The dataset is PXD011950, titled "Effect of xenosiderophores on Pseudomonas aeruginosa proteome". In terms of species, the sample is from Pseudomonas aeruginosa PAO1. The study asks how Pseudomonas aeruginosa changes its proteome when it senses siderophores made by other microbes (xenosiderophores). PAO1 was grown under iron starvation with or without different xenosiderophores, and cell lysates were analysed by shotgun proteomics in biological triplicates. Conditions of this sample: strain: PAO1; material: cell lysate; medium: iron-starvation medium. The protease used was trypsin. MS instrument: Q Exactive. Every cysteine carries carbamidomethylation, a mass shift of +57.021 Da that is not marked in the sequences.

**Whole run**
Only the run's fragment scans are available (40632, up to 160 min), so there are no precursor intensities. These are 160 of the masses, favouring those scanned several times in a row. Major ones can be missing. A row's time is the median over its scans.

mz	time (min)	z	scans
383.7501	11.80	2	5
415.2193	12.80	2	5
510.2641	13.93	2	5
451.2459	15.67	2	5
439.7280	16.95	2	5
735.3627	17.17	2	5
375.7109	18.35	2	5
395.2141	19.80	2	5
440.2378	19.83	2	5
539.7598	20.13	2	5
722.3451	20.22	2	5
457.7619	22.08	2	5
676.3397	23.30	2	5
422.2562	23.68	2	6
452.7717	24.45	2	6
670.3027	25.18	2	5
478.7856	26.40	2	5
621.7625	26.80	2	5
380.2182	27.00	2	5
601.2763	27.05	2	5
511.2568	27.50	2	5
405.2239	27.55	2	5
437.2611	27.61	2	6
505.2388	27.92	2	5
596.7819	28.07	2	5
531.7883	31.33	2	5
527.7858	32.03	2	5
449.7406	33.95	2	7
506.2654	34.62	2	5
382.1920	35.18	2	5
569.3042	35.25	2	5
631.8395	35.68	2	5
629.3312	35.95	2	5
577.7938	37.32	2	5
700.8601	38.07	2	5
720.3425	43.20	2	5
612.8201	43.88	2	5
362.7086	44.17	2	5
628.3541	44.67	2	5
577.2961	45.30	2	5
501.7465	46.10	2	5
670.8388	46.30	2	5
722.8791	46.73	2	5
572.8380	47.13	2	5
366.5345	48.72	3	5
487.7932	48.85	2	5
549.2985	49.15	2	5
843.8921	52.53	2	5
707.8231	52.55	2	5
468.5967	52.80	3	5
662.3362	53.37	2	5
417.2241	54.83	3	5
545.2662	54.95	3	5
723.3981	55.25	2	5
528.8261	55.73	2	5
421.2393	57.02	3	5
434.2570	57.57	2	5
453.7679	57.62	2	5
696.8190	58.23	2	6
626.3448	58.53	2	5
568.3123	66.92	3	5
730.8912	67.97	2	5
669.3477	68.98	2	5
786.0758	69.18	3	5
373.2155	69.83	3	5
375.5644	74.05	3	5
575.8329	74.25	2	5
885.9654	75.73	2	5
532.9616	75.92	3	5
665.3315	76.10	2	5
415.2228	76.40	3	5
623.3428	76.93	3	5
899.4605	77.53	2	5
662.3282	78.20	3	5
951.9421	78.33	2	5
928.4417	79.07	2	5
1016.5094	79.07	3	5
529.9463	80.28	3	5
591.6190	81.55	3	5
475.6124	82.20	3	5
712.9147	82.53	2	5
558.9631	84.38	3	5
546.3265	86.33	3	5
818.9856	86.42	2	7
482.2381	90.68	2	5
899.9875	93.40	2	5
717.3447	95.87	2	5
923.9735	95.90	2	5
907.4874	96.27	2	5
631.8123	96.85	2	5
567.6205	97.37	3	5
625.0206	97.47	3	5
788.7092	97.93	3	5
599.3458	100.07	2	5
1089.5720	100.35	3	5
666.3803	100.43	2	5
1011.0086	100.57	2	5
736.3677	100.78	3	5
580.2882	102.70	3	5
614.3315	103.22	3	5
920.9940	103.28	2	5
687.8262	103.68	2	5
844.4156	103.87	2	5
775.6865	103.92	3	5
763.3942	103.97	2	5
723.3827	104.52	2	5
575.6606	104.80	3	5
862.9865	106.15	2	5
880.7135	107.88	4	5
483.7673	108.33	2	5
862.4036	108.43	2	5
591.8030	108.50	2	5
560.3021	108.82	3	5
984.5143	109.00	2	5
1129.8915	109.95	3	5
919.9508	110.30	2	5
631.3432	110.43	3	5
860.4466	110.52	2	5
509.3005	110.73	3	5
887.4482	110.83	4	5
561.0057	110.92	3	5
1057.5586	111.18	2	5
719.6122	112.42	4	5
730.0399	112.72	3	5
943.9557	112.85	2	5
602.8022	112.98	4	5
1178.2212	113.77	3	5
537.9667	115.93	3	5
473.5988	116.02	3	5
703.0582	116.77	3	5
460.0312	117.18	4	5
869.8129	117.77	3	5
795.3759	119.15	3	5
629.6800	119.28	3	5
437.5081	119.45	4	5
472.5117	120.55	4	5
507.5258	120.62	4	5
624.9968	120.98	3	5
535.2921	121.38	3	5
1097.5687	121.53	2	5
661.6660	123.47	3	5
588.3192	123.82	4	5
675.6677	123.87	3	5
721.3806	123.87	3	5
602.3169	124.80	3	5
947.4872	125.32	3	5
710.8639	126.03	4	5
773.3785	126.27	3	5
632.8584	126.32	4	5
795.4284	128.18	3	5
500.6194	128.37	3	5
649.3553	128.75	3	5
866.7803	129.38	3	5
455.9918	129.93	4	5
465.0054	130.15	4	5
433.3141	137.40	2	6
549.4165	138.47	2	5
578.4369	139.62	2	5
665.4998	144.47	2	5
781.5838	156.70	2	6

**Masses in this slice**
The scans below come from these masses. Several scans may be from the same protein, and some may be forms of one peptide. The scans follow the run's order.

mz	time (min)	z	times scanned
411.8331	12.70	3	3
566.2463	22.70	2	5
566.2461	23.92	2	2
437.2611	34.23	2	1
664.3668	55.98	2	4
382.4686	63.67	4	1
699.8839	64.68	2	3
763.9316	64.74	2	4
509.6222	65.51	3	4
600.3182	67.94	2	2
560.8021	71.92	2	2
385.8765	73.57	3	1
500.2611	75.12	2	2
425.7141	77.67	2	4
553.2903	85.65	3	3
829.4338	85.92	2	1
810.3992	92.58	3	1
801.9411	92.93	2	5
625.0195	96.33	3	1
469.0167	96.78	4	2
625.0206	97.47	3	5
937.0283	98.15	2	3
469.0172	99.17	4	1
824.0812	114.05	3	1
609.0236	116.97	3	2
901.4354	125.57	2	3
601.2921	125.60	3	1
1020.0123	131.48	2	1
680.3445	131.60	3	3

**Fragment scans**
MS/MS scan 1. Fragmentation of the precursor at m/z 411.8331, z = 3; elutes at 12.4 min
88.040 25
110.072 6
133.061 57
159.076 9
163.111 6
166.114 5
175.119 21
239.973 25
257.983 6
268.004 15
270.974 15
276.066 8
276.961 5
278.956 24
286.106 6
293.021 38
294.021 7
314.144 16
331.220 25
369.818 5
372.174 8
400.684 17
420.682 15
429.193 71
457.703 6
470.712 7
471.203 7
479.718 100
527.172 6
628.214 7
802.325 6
Best candidate: DCTGGHCDRR 99%
Source protein: Insulin-cleaving metalloproteinase outer membrane protein (icmP, Q9HW32)
Fragment ions: y1 (175.12), y2 (331.22), y2²⁺ (166.11), y5²⁺ (372.17), y6²⁺ (400.68), y7²⁺ (429.19), y8²⁺ (479.72), b2 (276.07), b6 (628.21), y7-NH3²⁺ (420.68), y8-H2O²⁺ (470.71), y8-NH3²⁺ (471.20), a1 (88.04), int TG (159.08), imm. H (110.07)

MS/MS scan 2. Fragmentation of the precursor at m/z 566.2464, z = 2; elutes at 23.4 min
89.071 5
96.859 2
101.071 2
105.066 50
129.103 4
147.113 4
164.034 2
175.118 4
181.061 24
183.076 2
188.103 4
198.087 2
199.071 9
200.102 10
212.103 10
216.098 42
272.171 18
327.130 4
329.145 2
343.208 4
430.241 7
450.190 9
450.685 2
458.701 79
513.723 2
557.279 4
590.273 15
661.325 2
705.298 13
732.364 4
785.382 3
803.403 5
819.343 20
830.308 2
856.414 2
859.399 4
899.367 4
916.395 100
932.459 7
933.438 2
Best candidate: none found

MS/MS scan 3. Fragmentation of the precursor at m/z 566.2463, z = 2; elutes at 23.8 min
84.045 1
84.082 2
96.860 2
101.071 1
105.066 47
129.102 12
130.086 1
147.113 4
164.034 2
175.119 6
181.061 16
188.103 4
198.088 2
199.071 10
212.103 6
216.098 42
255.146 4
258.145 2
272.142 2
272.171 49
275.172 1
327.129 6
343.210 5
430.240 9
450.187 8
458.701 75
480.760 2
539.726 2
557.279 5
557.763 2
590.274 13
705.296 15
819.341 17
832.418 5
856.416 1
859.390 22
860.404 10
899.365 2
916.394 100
Best candidate: unidentified

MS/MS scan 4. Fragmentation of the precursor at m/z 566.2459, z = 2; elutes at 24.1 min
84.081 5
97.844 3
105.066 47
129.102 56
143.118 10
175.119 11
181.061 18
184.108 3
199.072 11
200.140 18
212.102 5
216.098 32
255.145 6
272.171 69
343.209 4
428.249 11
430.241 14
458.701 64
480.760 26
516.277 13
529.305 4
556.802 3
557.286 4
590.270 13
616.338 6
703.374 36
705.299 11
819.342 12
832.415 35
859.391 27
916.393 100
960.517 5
Best candidate: DWWQDEPR 35%
Source protein: DUF262 domain-containing protein (DT376_08195, A0A367MEG8), if the peptide is right
Fragment ions: y1 (175.12), y2 (272.17), y2-NH3 (255.15)
Probably co-isolated: VAKESSVGTPR (2+, m/z 565.81): b4 (428.25), y4 (430.24), y6 (616.34), y7 (703.37), y8 (832.42), y9 (960.52)

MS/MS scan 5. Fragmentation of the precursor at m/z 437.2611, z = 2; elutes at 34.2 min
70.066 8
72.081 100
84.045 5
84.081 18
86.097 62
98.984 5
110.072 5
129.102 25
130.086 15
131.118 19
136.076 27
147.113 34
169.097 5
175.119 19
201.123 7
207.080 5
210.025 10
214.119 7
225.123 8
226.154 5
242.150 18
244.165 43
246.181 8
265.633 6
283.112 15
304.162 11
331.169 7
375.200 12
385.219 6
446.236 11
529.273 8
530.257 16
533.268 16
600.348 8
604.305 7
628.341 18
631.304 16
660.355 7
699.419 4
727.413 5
Best candidate: RIDGSVVK 98%
Source protein: Insulin-cleaving metalloproteinase outer membrane protein (icmP, Q9HW32)
Fragment ions: y1 (147.11), y2 (246.18), b3 (385.22), b5 (529.27), b6 (628.34), b7 (727.41), y1-H2O (129.10), y1-NH3 (130.09), a6 (600.35), a7 (699.42), imm. V (72.08), imm. K-NH3 (84.08), imm. L/I (86.10)

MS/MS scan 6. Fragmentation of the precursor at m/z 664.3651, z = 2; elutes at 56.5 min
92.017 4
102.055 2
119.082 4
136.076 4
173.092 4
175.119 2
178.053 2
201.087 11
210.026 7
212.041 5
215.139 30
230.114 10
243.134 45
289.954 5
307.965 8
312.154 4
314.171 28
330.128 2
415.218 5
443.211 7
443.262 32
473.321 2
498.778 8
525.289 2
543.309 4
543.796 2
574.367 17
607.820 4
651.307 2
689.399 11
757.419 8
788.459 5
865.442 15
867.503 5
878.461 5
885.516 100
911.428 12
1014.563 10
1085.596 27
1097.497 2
Best candidate: LEAEPVDTGLRK 99%
Source protein: Insulin-cleaving metalloproteinase outer membrane protein (icmP, Q9HW32)
Fragment ions: y4 (473.32), y5 (574.37), y6 (689.40), y7 (788.46), y8 (885.52), y8²⁺ (443.26), y9 (1014.56), y10 (1085.60), y10²⁺ (543.31), y11²⁺ (607.82), b2 (243.13), b3 (314.17), b4 (443.21), y8-H2O (867.50), y9-H2O²⁺ (498.78), a2 (215.14), a4 (415.22), int EA-CO (173.09), int EA (201.09), int PVD (312.15), int EAE (330.13), imm. E (102.06)

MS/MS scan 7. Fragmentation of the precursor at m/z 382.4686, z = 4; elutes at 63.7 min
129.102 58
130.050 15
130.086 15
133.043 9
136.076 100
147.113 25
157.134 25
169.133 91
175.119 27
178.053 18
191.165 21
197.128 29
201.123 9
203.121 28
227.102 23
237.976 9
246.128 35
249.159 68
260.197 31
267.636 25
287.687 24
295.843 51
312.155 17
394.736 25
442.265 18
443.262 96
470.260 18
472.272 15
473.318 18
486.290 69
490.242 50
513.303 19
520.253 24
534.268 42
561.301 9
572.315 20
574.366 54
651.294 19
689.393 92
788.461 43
Relative to scan 6, the neutral mass is about 199.13 Da heavier. Recurring here: that scan's y4, y5, y6, y7 and y8²⁺. Moved by the same mass: that scan's b2 to 442.27 (b4 here), b3 to 513.30 (b5 here).
Best candidate: AKLEAEPVDTGLRK 98%
Source protein: Insulin-cleaving metalloproteinase outer membrane protein (icmP, Q9HW32)
Fragment ions: y1 (147.11), y4 (473.32), y5 (574.37), y5²⁺ (287.69), y6 (689.39), y7 (788.46), y7²⁺ (394.74), y8²⁺ (443.26), y8³⁺ (295.84), b4 (442.27), b5 (513.30), y1-H2O (129.10), y1-NH3 (130.09), int PVD (312.16)

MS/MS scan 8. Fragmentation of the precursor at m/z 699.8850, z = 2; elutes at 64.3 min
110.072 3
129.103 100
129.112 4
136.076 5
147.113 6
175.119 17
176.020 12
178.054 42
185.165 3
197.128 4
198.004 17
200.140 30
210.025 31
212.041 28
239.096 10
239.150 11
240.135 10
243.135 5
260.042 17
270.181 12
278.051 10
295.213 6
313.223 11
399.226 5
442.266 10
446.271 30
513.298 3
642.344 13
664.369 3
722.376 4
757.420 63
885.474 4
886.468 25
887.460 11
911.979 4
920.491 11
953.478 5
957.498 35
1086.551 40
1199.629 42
Relative to scan 7, this peptide measures about 128.09 Da lighter. Shared peaks include scan 7's b4 and b5. Moved by the same mass: that scan's y5 to 446.27 (y4 here).
Best candidate: AKLEAEPVDTGLR 99%
Source protein: Insulin-cleaving metalloproteinase outer membrane protein (icmP, Q9HW32)
Fragment ions: y1 (175.12), y4 (446.27), y7 (757.42), y8 (886.47), y9 (957.50), y10 (1086.55), y11 (1199.63), y12²⁺ (664.37), b2 (200.14), b3 (313.22), b4 (442.27), b5 (513.30), b6 (642.34), b3-H2O (295.21), b7-NH3 (722.38), int PV (197.13), int LE (243.14), imm. R (129.11)

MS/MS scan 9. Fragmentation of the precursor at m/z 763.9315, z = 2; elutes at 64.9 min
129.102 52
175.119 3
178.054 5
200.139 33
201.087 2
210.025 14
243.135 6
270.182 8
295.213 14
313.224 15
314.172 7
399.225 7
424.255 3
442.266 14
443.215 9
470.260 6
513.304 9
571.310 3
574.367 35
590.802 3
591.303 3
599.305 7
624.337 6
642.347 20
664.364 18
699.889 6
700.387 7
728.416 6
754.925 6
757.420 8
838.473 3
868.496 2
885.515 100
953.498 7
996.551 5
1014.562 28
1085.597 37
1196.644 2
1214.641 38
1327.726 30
Same neutral mass as scan 7, at another charge. Shared peaks include that scan's b4, b5 and y5.
Best candidate: AKLEAEPVDTGLRK 99%
Source protein: Insulin-cleaving metalloproteinase outer membrane protein (icmP, Q9HW32)
Fragment ions: y5 (574.37), y8 (885.52), y9 (1014.56), y10 (1085.60), y11 (1214.64), y12 (1327.73), y12²⁺ (664.36), y13²⁺ (728.42), b2 (200.14), b3 (313.22), b4 (442.27), b5 (513.30), b6 (642.35), b8 (838.47), b9 (953.50), y1-H2O (129.10), y8-NH3 (868.50), y9-H2O (996.55), y11-NH3²⁺ (599.31), b3-H2O (295.21), b4-H2O (424.26), b6-H2O (624.34), prec-H2O²⁺ (754.93), int EA (201.09), int LE (243.14), int LEA (314.17), int LEAE (443.22)

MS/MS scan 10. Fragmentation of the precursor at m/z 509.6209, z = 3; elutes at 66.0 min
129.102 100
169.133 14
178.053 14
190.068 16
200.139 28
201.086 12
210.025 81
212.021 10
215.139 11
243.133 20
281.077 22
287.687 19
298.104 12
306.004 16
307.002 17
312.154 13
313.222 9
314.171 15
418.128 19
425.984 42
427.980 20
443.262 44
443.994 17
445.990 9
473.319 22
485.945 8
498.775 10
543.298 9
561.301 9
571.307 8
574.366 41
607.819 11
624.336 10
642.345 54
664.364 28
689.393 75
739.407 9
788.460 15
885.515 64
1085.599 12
Same neutral mass as scan 7, at another charge, but 2 min later. Recurring here: scan 7's y4, y5, y5²⁺, y6, y7 and y8²⁺.
Best candidate: AKLEAEPVDTGLRK 99%
Source protein: Insulin-cleaving metalloproteinase outer membrane protein (icmP, Q9HW32)
Fragment ions: y4 (473.32), y5 (574.37), y5²⁺ (287.69), y6 (689.39), y7 (788.46), y8 (885.52), y8²⁺ (443.26), y10 (1085.60), y10²⁺ (543.30), y11²⁺ (607.82), y12²⁺ (664.36), y13³⁺ (485.95), b2 (200.14), b3 (313.22), b6 (642.35), y1-H2O (129.10), y9-H2O²⁺ (498.78), b6-H2O (624.34), int EA (201.09), int LE-CO (215.14), int LE (243.13), int PVD (312.15), int LEA (314.17)

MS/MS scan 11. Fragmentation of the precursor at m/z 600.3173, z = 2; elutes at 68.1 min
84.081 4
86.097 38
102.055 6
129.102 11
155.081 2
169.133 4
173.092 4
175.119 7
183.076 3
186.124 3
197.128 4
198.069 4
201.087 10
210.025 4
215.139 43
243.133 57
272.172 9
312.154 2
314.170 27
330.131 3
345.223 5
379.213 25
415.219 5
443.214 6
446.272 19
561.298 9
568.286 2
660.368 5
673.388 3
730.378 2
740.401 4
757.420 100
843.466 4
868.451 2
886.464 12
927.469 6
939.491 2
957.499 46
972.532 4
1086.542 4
Relative to scan 6, this peptide measures about 128.10 Da lighter. Recurring here: scan 6's b2, b3 and b4. Moved by the same mass: that scan's y4 to 345.22 (y3 here), y5 to 446.27 (y4 here), y6 to 561.30 (y5 here), y7 to 660.37 (y6 here), y8 to 757.42 (y7 here).
Best candidate: LEAEPVDTGLR 99%
Source protein: Insulin-cleaving metalloproteinase outer membrane protein (icmP, Q9HW32)
Fragment ions: y1 (175.12), y3 (345.22), y4 (446.27), y5 (561.30), y6 (660.37), y7 (757.42), y7²⁺ (379.21), y8 (886.46), y9 (957.50), y10 (1086.54), b2 (243.13), b3 (314.17), b4 (443.21), y8-H2O (868.45), y9-H2O (939.49), a2 (215.14), a4 (415.22), int PV-CO (169.13), int EA-CO (173.09), int EA-H2O (183.08), int PV (197.13), int EA (201.09), int PVD (312.15), int EAE (330.13), imm. L/I (86.10), imm. E (102.06)

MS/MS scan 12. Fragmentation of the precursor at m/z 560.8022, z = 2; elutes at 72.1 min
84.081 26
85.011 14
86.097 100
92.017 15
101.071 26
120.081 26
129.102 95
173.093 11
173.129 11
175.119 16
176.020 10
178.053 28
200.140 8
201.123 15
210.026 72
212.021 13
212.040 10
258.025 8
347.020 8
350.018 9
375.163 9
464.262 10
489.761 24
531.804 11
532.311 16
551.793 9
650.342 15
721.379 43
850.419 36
Best candidate: AAKEAWFAAR 90%
Source protein: Insulin-cleaving metalloproteinase outer membrane protein (icmP, Q9HW32)
Fragment ions: y1 (175.12), y4 (464.26), y5 (650.34), y6 (721.38), y7 (850.42), y8²⁺ (489.76), prec-H2O²⁺ (551.79), imm. K-NH3 (84.08), imm. F (120.08)

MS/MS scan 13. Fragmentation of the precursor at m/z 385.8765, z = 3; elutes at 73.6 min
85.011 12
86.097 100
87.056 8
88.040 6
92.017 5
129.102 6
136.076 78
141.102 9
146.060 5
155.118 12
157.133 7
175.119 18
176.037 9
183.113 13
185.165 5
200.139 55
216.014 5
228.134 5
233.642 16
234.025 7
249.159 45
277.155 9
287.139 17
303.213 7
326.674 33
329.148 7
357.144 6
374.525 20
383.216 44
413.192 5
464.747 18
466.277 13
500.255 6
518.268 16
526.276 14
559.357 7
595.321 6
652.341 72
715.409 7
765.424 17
Best candidate: NIYLGEYKR 99%
Source protein: Insulin-cleaving metalloproteinase outer membrane protein (icmP, Q9HW32)
Fragment ions: y1 (175.12), y2 (303.21), y3 (466.28), y3²⁺ (233.64), y4 (595.32), y5 (652.34), y5²⁺ (326.67), y6 (765.42), y6²⁺ (383.22), y7²⁺ (464.75), b2 (228.13), a1 (87.06), a2 (200.14), int IY-CO (249.16), int IY (277.16), imm. L/I (86.10), imm. Y (136.08)

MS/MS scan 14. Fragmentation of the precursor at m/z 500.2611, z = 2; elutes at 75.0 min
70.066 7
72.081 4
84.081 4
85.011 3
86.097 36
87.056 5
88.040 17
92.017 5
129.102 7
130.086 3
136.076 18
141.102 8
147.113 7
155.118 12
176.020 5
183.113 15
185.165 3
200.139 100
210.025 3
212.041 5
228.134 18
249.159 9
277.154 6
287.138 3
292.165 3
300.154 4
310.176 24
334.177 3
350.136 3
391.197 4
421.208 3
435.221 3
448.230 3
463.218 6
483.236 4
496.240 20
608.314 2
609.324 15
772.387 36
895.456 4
Relative to scan 13, the neutral mass is about 156.10 Da lighter. Recurring here: that scan's b2. Moved by the same mass: scan 13's y2 to 147.11 (y1 here), y3 to 310.18 (y2 here), y5 to 496.24 (y4 here), y6 to 609.32 (y5 here).
Best candidate: NIYLGEYK 99%
Source protein: Insulin-cleaving metalloproteinase outer membrane protein (icmP, Q9HW32)
Fragment ions: y1 (147.11), y2 (310.18), y4 (496.24), y5 (609.32), y6 (772.39), b2 (228.13), b3 (391.20), y1-H2O (129.10), y1-NH3 (130.09), y2-H2O (292.17), y3-H2O (421.21), a1 (87.06), a2 (200.14), int IY-CO (249.16), int IY (277.15), int LGE (300.15), int YLG (334.18), int GEY (350.14), int YLGE (463.22), imm. K-NH3 (84.08), imm. L/I (86.10), imm. Y (136.08)

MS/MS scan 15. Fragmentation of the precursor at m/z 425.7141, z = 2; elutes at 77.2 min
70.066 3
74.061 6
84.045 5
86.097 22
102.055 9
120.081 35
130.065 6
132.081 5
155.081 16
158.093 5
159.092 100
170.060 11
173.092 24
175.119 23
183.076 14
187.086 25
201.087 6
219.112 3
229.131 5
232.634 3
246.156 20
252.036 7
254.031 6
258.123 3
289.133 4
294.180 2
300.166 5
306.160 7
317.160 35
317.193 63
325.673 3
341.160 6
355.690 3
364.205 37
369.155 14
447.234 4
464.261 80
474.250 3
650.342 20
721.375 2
Against scan 12, the neutral mass is about 270.18 Da lighter. Recurring here: scan 12's y1, y4, y5 and y6.
Best candidate: EAWFAAR 99%
Source protein: Insulin-cleaving metalloproteinase outer membrane protein (icmP, Q9HW32)
Fragment ions: y1 (175.12), y2 (246.16), y3 (317.19), y4 (464.26), y4²⁺ (232.63), y5 (650.34), y5²⁺ (325.67), y6 (721.38), b2 (201.09), y1-NH3 (158.09), y2-NH3 (229.13), y3-NH3 (300.17), y4-NH3 (447.23), y5-NH3²⁺ (317.16), b2-H2O (183.08), b3-H2O (369.16), a1 (102.06), a2 (173.09), int FA (219.11), int AW (258.12), imm. E-H2O (84.05), imm. F (120.08), imm. W (159.09)

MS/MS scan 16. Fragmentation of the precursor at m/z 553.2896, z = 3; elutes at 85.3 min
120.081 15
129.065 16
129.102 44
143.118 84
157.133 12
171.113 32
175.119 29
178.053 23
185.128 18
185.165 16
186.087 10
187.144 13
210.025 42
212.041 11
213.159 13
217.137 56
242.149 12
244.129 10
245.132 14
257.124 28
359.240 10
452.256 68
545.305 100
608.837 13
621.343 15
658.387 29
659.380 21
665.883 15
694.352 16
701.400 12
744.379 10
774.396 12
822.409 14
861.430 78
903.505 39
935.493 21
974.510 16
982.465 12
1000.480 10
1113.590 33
Best candidate: AVMDKPADATLGELAR 90%
Source protein: Ancillary SecYEG translocon subunit (PA3801, Q9HXJ6)
Fragment ions: y1 (175.12), y3 (359.24), y5 (545.31), y6 (658.39), y11 (1113.59), y12²⁺ (621.34), y14²⁺ (744.38), b2 (171.11), b10 (1000.48), b10-H2O (982.47), a2 (143.12)

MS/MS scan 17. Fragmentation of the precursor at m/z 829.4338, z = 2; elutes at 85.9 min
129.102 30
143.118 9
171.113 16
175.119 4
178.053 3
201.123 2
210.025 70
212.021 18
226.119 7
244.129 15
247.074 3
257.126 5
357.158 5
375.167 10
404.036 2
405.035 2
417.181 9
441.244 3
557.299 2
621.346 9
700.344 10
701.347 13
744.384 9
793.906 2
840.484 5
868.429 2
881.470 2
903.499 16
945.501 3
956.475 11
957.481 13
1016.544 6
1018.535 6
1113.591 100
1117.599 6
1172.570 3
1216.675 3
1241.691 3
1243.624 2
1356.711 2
The same neutral mass as scan 16, in a different charge state. Shared peaks include scan 16's b2, y1, y11, y12²⁺ and y14²⁺.
Best candidate: AVMDKPADATLGELAR 99%
Source protein: Ancillary SecYEG translocon subunit (PA3801, Q9HXJ6)
Fragment ions: y1 (175.12), y9 (945.50), y10 (1016.54), y11 (1113.59), y11²⁺ (557.30), y12 (1241.69), y12²⁺ (621.35), y13 (1356.71), y14²⁺ (744.38), b2 (171.11), b4 (417.18), a2 (143.12), int MDK (375.17)

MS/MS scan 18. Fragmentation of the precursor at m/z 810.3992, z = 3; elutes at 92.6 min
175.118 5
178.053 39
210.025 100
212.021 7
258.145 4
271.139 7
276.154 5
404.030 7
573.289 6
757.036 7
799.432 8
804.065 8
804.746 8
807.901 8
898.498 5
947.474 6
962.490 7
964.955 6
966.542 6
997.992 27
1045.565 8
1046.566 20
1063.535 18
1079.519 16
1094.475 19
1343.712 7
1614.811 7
Best candidate: no confident match

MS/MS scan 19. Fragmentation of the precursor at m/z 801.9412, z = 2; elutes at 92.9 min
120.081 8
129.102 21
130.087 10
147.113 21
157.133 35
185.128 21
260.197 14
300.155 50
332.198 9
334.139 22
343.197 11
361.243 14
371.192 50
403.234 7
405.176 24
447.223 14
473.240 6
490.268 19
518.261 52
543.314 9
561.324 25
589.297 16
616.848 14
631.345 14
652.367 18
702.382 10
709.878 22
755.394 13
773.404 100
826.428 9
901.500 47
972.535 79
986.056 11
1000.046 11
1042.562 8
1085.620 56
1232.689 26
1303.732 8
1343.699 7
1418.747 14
Best candidate: AIDAFLAKPDAETLK 99%
Source protein: Insulin-cleaving metalloproteinase outer membrane protein (icmP, Q9HW32)
Fragment ions: y1 (147.11), y2 (260.20), y3 (361.24), y5 (561.32), y7 (773.40), y8 (901.50), y9 (972.54), y10 (1085.62), y10²⁺ (543.31), y11 (1232.69), y11²⁺ (616.85), y12 (1303.73), y12²⁺ (652.37), y13 (1418.75), y13²⁺ (709.88), b2 (185.13), b3 (300.16), b4 (371.19), b5 (518.26), b6 (631.35), b7 (702.38), b10 (1042.56), y1-H2O (129.10), y1-NH3 (130.09), y7-H2O (755.39), a2 (157.13), a4 (343.20), a5 (490.27), int AFL (332.20), int DAF (334.14), int AFLA (403.23), int IDAF (447.22), imm. F (120.08)

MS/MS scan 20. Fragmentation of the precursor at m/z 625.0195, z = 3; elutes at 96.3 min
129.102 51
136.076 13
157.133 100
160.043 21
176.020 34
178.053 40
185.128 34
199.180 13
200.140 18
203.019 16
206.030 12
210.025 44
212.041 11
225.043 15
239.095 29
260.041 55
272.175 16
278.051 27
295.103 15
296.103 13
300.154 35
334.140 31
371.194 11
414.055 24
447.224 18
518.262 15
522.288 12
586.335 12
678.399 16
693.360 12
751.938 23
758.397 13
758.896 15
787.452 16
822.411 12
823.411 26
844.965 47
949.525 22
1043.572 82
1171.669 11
Relative to scan 19, this peptide measures about 270.17 Da heavier. Shared peaks include scan 19's b2, b3, b4 and b5. Moved by the same mass, divided by the ion's charge: that scan's y7 to 1043.57 (y10 here), y8 to 1171.67 (y11 here), y10²⁺ to 678.40 (y13²⁺ here), y11²⁺ to 751.94 (y14²⁺ here), y12²⁺ to 787.45 (y15²⁺ here).
Best candidate: AIDAFLAKPDAETLKAAK 90%
Source protein: Insulin-cleaving metalloproteinase outer membrane protein (icmP, Q9HW32)
Fragment ions: y10 (1043.57), y10²⁺ (522.29), y11 (1171.67), y11²⁺ (586.34), y13²⁺ (678.40), y14²⁺ (751.94), y15²⁺ (787.45), y16²⁺ (844.97), b2 (185.13), b3 (300.15), b4 (371.19), b5 (518.26), y1-H2O (129.10), y2-H2O (200.14), a2 (157.13), int DAF (334.14), int IDAF (447.22)

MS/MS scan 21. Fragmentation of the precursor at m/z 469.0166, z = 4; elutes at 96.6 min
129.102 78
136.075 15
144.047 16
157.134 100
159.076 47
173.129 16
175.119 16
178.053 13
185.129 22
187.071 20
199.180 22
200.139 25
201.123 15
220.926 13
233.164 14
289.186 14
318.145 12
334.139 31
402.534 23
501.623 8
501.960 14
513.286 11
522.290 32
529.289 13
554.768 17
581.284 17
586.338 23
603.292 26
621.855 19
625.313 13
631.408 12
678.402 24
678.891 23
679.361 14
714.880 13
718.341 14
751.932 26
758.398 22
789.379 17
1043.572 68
The same neutral mass as scan 20, in a different charge state and at about the same time. The peaks in common include that scan's b2, y10, y10²⁺, y11²⁺, y13²⁺ and y14²⁺.
Best candidate: AIDAFLAKPDAETLKAAK 90%
Source protein: Insulin-cleaving metalloproteinase outer membrane protein (icmP, Q9HW32)
Fragment ions: y3 (289.19), y6 (631.41), y10 (1043.57), y10²⁺ (522.29), y11²⁺ (586.34), y12²⁺ (621.86), y13²⁺ (678.40), y14²⁺ (751.93), y14³⁺ (501.62), b2 (185.13), y1-H2O (129.10), y2-H2O (200.14), y2-NH3 (201.12), y10-H2O²⁺ (513.29), a2 (157.13), int DAF (334.14), y14³⁺+i (501.96)

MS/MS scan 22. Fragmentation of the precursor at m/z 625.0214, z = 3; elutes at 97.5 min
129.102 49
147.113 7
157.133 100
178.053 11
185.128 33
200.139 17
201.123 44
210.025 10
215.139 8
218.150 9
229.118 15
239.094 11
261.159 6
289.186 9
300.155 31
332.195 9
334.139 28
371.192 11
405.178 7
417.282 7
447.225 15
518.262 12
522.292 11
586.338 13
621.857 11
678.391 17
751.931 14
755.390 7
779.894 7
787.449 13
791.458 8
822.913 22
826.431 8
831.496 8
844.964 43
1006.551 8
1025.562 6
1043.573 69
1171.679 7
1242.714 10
The same neutral mass as scan 21, at another charge. The peaks in common include scan 21's b2, y3, y10, y10²⁺, y11²⁺, y12²⁺, y13²⁺ and y14²⁺.
Best candidate: AIDAFLAKPDAETLKAAK 99%
Source protein: Insulin-cleaving metalloproteinase outer membrane protein (icmP, Q9HW32)
Fragment ions: y1 (147.11), y2 (218.15), y3 (289.19), y4 (417.28), y8 (831.50), y10 (1043.57), y10²⁺ (522.29), y11 (1171.68), y11²⁺ (586.34), y12 (1242.71), y12²⁺ (621.86), y13²⁺ (678.39), y14²⁺ (751.93), y15²⁺ (787.45), y16²⁺ (844.96), b2 (185.13), b3 (300.16), b4 (371.19), b5 (518.26), y1-H2O (129.10), y2-H2O (200.14), y2-NH3 (201.12), y10-H2O (1025.56), a2 (157.13), int TL (215.14), int ID (229.12), int FL (261.16), int AFL (332.20), int DAF (334.14), int IDAF (447.23)

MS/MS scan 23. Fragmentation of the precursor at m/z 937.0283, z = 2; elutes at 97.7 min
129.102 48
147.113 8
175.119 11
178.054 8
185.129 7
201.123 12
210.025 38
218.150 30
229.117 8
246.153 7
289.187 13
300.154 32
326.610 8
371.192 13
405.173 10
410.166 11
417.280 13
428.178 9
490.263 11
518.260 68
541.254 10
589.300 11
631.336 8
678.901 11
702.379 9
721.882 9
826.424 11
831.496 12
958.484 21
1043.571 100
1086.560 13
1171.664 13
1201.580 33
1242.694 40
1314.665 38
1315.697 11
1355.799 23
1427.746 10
The same neutral mass as scan 22, at another charge and at about the same time. Recurring here: that scan's y1, y2, y3, y4, y8, y10, y11 and y12.
Best candidate: AIDAFLAKPDAETLKAAK 99%
Source protein: Insulin-cleaving metalloproteinase outer membrane protein (icmP, Q9HW32)
Fragment ions: y1 (147.11), y2 (218.15), y3 (289.19), y4 (417.28), y8 (831.50), y10 (1043.57), y11 (1171.66), y12 (1242.69), y13 (1355.80), b2 (185.13), b3 (300.15), b4 (371.19), b5 (518.26), b6 (631.34), b7 (702.38), y1-H2O (129.10), y2-NH3 (201.12), a5 (490.26), int ID (229.12)

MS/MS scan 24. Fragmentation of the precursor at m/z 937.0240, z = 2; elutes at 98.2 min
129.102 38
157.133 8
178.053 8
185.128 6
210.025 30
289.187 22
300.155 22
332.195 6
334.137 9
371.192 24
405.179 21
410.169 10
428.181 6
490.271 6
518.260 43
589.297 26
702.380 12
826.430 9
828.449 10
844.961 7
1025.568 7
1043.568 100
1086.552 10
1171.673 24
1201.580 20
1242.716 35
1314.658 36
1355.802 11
The same neutral mass as scan 20, in a different charge state, but 2 min later. Shared peaks include scan 20's b2, b3, b4, b5, y10, y11 and y16²⁺.
Best candidate: AIDAFLAKPDAETLKAAK 99%
Source protein: Insulin-cleaving metalloproteinase outer membrane protein (icmP, Q9HW32)
Fragment ions: y3 (289.19), y10 (1043.57), y11 (1171.67), y12 (1242.72), y13 (1355.80), y16²⁺ (844.96), b2 (185.13), b3 (300.16), b4 (371.19), b5 (518.26), b7 (702.38), b16²⁺ (828.45), y1-H2O (129.10), y10-H2O (1025.57), a2 (157.13), int AFL (332.20), int DAF (334.14)

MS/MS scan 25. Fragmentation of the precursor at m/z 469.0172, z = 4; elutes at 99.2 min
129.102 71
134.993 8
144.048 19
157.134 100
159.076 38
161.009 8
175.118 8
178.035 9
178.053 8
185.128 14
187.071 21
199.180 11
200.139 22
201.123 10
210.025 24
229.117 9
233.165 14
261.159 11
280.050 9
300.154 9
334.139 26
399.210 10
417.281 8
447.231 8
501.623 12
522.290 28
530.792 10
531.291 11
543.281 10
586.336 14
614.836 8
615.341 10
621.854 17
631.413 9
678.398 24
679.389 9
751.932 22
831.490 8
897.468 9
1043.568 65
Same neutral mass as scan 23, in a different charge state. Shared peaks include scan 23's b2, b3, y4, y8 and y10.
Best candidate: AIDAFLAKPDAETLKAAK 99%
Source protein: Insulin-cleaving metalloproteinase outer membrane protein (icmP, Q9HW32)
Fragment ions: y4 (417.28), y6 (631.41), y8 (831.49), y10 (1043.57), y10²⁺ (522.29), y11²⁺ (586.34), y12²⁺ (621.85), y13²⁺ (678.40), y14²⁺ (751.93), y14³⁺ (501.62), b2 (185.13), b3 (300.15), y1-H2O (129.10), y2-H2O (200.14), y2-NH3 (201.12), a2 (157.13), int DA-CO (159.08), int DA (187.07), int ID (229.12), int FL-CO (233.17), int FL (261.16), int DAF (334.14)

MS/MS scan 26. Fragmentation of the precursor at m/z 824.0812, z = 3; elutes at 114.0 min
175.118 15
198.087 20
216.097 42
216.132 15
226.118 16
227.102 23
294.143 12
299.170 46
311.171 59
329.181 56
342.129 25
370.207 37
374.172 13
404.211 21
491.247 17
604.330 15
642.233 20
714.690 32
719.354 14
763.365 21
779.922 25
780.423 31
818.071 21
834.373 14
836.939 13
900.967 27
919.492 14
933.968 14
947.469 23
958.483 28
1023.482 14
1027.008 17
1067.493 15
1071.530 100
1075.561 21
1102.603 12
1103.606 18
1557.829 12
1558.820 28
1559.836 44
Best candidate: QSLPEDGAGDALQIKLDDLSKGEA 99%
Source protein: Ancillary SecYEG translocon subunit (PA3801, Q9HXJ6)
Fragment ions: y4 (404.21), y5 (491.25), y6 (604.33), y7 (719.35), y8 (834.37), y9 (947.47), y10 (1075.56), y16²⁺ (836.94), y18²⁺ (900.97), y19²⁺ (958.48), y21²⁺ (1071.53), y21³⁺ (714.69), b2 (216.10), b3 (329.18), b2-H2O (198.09), b3-H2O (311.17), prec-H2O³⁺ (818.07), int SK (216.13), int PE (227.10), int PED (342.13)
Probably co-isolated: AVQAINALEPQMVALSDEQLKAK (3+, m/z 823.11): b3 (299.17), b4 (370.21), y10 (1102.60), y14 (1557.83)

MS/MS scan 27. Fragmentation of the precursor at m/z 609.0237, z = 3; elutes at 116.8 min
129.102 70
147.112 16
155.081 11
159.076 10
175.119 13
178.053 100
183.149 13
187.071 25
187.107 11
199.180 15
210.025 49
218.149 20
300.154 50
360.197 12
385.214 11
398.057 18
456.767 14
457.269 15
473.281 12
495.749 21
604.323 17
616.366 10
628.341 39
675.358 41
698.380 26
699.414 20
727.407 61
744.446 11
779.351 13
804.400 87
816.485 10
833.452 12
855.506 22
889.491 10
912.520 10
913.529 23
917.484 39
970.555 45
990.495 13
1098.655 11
Relative to scan 5, this peptide measures about 951.54 Da heavier. Shared peaks include scan 5's b3, b6, b7 and y1.
Best candidate: RIDGSVVKGPSLADLVAK 99%
Source protein: Insulin-cleaving metalloproteinase outer membrane protein (icmP, Q9HW32)
Fragment ions: y1 (147.11), y2 (218.15), y6 (616.37), y8 (816.49), y9 (913.53), y9²⁺ (457.27), y10 (970.56), y11 (1098.66), b3 (385.21), b6 (628.34), b7 (727.41), b8 (855.51), b9 (912.52), b9²⁺ (456.77), b14²⁺ (698.38), y1-H2O (129.10), a7 (699.41)
Probably co-isolated: DALIEAMLANR (2+, m/z 608.82): y1 (175.12), b2 (187.07), b3 (300.15), y3 (360.20), y4 (473.28), y5 (604.32), y6 (675.36), y7 (804.40), y8 (917.48)

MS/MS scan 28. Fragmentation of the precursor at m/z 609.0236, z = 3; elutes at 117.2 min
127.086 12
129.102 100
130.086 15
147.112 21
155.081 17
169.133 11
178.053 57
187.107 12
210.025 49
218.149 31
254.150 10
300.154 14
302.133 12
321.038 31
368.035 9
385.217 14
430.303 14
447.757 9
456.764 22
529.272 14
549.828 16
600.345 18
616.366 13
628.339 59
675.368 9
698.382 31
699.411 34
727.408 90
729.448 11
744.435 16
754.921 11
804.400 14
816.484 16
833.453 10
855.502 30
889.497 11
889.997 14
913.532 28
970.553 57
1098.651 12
Same precursor as scan 27 and at about the same time. Recurring here: scan 27's b14²⁺, y1, y2, y6, y8, y9, y10 and y11.
Best candidate: RIDGSVVKGPSLADLVAK 99%
Source protein: Insulin-cleaving metalloproteinase outer membrane protein (icmP, Q9HW32)
Fragment ions: y1 (147.11), y2 (218.15), y4 (430.30), y6 (616.37), y7 (729.45), y8 (816.48), y9 (913.53), y10 (970.55), y11 (1098.65), y11²⁺ (549.83), b3 (385.22), b5 (529.27), b6 (628.34), b7 (727.41), b8 (855.50), b9²⁺ (456.76), b14²⁺ (698.38), b15²⁺ (754.92), y1-H2O (129.10), y1-NH3 (130.09), b2-NH3²⁺ (127.09), b9-H2O²⁺ (447.76), a6 (600.35), a7 (699.41), int GP (155.08), int SV (187.11), int LAD (300.15)

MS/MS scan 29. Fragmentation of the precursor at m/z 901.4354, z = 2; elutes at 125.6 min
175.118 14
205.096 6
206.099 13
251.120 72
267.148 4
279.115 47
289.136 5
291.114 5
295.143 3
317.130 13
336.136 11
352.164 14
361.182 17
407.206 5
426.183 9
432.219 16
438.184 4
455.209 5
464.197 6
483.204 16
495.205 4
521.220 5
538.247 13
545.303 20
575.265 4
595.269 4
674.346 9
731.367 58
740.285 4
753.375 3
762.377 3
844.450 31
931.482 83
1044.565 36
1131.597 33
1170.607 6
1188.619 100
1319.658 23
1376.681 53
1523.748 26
Best candidate: MFFGMGSLSLGELAGER 99%
Source protein: Insulin-cleaving metalloproteinase outer membrane protein (icmP, Q9HW32)
Fragment ions: y1 (175.12), y3 (361.18), y4 (432.22), y5 (545.30), y6 (674.35), y7 (731.37), y8 (844.45), y9 (931.48), y10 (1044.57), y11 (1131.60), y12 (1188.62), y13 (1319.66), y14 (1376.68), y15 (1523.75), y15²⁺ (762.38), b2 (279.12), b3 (426.18), b4 (483.20), y12-H2O (1170.61), y15-H2O²⁺ (753.38), b7-H2O (740.29), a2 (251.12), a4 (455.21), int FG (205.10), int FF-CO (267.15), int FF (295.14), int FGM (336.14), int FFG (352.16)

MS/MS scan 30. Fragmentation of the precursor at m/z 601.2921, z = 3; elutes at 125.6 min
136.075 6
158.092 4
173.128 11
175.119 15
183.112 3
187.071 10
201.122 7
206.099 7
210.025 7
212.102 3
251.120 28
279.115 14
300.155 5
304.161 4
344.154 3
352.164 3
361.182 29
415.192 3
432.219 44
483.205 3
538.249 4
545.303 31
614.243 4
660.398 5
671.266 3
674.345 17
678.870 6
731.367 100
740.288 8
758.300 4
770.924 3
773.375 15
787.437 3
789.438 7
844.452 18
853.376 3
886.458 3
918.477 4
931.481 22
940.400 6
The same neutral mass as scan 29, in a different charge state and at about the same time. Recurring here: scan 29's y1, y3, y4, y5, y6, y7, y8 and y9.
Best candidate: MFFGMGSLSLGELAGER 99%
Source protein: Insulin-cleaving metalloproteinase outer membrane protein (icmP, Q9HW32)
Fragment ions: y1 (175.12), y2 (304.16), y3 (361.18), y4 (432.22), y5 (545.30), y6 (674.35), y7 (731.37), y8 (844.45), y9 (931.48), b2 (279.12), b4 (483.21), b5 (614.24), b6 (671.27), b7 (758.30), y1-NH3 (158.09), y3-NH3 (344.15), y4-NH3 (415.19), b7-H2O (740.29), b8-H2O (853.38), b9-H2O (940.40), a2 (251.12), int SL-CO (173.13), int SL-H2O (183.11), int GE (187.07), int SL (201.12), int LGE (300.16), int FFG (352.16)
Probably co-isolated: ARETISDLEEALDTLK (3+, m/z 601.98): b7 (773.38), y7 (789.44), b8 (886.46), y8 (918.48)

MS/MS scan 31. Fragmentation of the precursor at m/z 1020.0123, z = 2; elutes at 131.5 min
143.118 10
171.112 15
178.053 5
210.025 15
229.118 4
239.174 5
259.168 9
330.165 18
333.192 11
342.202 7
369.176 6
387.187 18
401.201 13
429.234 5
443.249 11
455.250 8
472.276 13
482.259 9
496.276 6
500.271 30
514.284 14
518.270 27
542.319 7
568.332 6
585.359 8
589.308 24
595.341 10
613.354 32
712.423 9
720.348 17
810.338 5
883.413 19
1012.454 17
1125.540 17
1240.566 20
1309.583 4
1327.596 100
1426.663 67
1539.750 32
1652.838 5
Best candidate: AVTDLLVSDLEYMAGQWK 99%
Source protein: Insulin-cleaving metalloproteinase outer membrane protein (icmP, Q9HW32)
Fragment ions: y2 (333.19), y4 (518.27), y5 (589.31), y6 (720.35), y7 (883.41), y8 (1012.45), y9 (1125.54), y10 (1240.57), y11 (1327.60), y12 (1426.66), y13 (1539.75), y14 (1652.84), b2 (171.11), b4 (387.19), b5 (500.27), b6 (613.35), b7 (712.42), y11-H2O (1309.58), b4-H2O (369.18), b5-H2O (482.26), b6-H2O (595.34), a2 (143.12), a5 (472.28), a6 (585.36), int DL (229.12), int TDL (330.17), int DLL (342.20), int VTDL (429.23), int TDLL (443.25)

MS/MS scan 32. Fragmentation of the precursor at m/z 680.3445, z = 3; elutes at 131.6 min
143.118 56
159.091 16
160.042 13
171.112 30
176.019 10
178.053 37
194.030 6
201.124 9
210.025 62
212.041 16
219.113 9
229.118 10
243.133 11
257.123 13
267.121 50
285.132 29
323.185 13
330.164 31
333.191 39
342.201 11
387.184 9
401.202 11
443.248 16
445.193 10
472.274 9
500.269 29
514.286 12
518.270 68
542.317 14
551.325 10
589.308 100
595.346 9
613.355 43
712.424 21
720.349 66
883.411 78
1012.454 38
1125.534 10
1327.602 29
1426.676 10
Same neutral mass as scan 31, at another charge and at about the same time. Shared peaks include scan 31's y4, y5, y6, y7, y8, y9, y11 and y12.
Best candidate: AVTDLLVSDLEYMAGQWK 99%
Source protein: Insulin-cleaving metalloproteinase outer membrane protein (icmP, Q9HW32)
Fragment ions: y2 (333.19), y4 (518.27), y5 (589.31), y6 (720.35), y7 (883.41), y8 (1012.45), y9 (1125.53), y11 (1327.60), y12 (1426.68), b2 (171.11), b4 (387.18), b5 (500.27), b6 (613.36), b7 (712.42), b6-H2O (595.35), a2 (143.12), a5 (472.27), int VT (201.12), int DL (229.12), int LE (243.13), int AGQ (257.12), int TDL (330.16), int DLL (342.20), int TDLL (443.25), int SDLE (445.19), imm. W (159.09)

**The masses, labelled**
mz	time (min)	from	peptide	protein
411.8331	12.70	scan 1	DCTGGHCDRR	icmP
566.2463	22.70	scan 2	not assigned	-
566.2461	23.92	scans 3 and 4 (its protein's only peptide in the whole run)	DWWQDEPR (only a guess)	DUF262 domain-containing protein (A0A367MEG8), if the peptide is right (rests on one peptide)
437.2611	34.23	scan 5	RIDGSVVK	icmP
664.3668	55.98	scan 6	LEAEPVDTGLRK	icmP
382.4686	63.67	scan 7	AKLEAEPVDTGLRK	icmP
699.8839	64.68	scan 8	AKLEAEPVDTGLR	icmP
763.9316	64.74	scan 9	AKLEAEPVDTGLRK	icmP
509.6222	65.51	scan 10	AKLEAEPVDTGLRK	icmP
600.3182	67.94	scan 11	LEAEPVDTGLR	icmP
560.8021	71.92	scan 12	AAKEAWFAAR	icmP
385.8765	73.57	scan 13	NIYLGEYKR	icmP
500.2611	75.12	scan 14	NIYLGEYK	icmP
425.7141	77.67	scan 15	EAWFAAR	icmP
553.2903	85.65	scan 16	AVMDKPADATLGELAR	Ancillary SecYEG translocon subunit (Q9HXJ6)
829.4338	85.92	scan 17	AVMDKPADATLGELAR	Ancillary SecYEG translocon subunit (Q9HXJ6)
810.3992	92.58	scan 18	not assigned	-
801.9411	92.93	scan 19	AIDAFLAKPDAETLK	icmP
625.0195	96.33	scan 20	AIDAFLAKPDAETLKAAK	icmP
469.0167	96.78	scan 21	AIDAFLAKPDAETLKAAK	icmP
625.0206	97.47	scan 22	AIDAFLAKPDAETLKAAK	icmP
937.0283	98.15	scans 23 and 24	AIDAFLAKPDAETLKAAK	icmP
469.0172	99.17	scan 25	AIDAFLAKPDAETLKAAK	icmP
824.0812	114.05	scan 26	QSLPEDGAGDALQIKLDDLSKGEA	Ancillary SecYEG translocon subunit (Q9HXJ6)
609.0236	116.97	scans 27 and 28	RIDGSVVKGPSLADLVAK	icmP
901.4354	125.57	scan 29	MFFGMGSLSLGELAGER	icmP
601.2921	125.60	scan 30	MFFGMGSLSLGELAGER	icmP
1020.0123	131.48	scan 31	AVTDLLVSDLEYMAGQWK	icmP
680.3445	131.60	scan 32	AVTDLLVSDLEYMAGQWK	icmP

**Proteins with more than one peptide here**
- Scans 1, 5, 6, 7, 8, 9, 10, 11, 12, 13, 14, 15, 19, 20, 21, 22, 23, 24, 25, 27, 28, 29, 30, 31 and 32: 15 peptides of Insulin-cleaving metalloproteinase outer membrane protein (icmP, Q9HW32). These scans cover residues 83-107, 232-241, 247-264, 273-303 and 337-362 of its 446 residues.
- Scans 16, 17 and 26: 2 peptides of Ancillary SecYEG translocon subunit (PA3801, Q9HXJ6). These scans cover residues 118-133 and 191-214 of its 214 residues.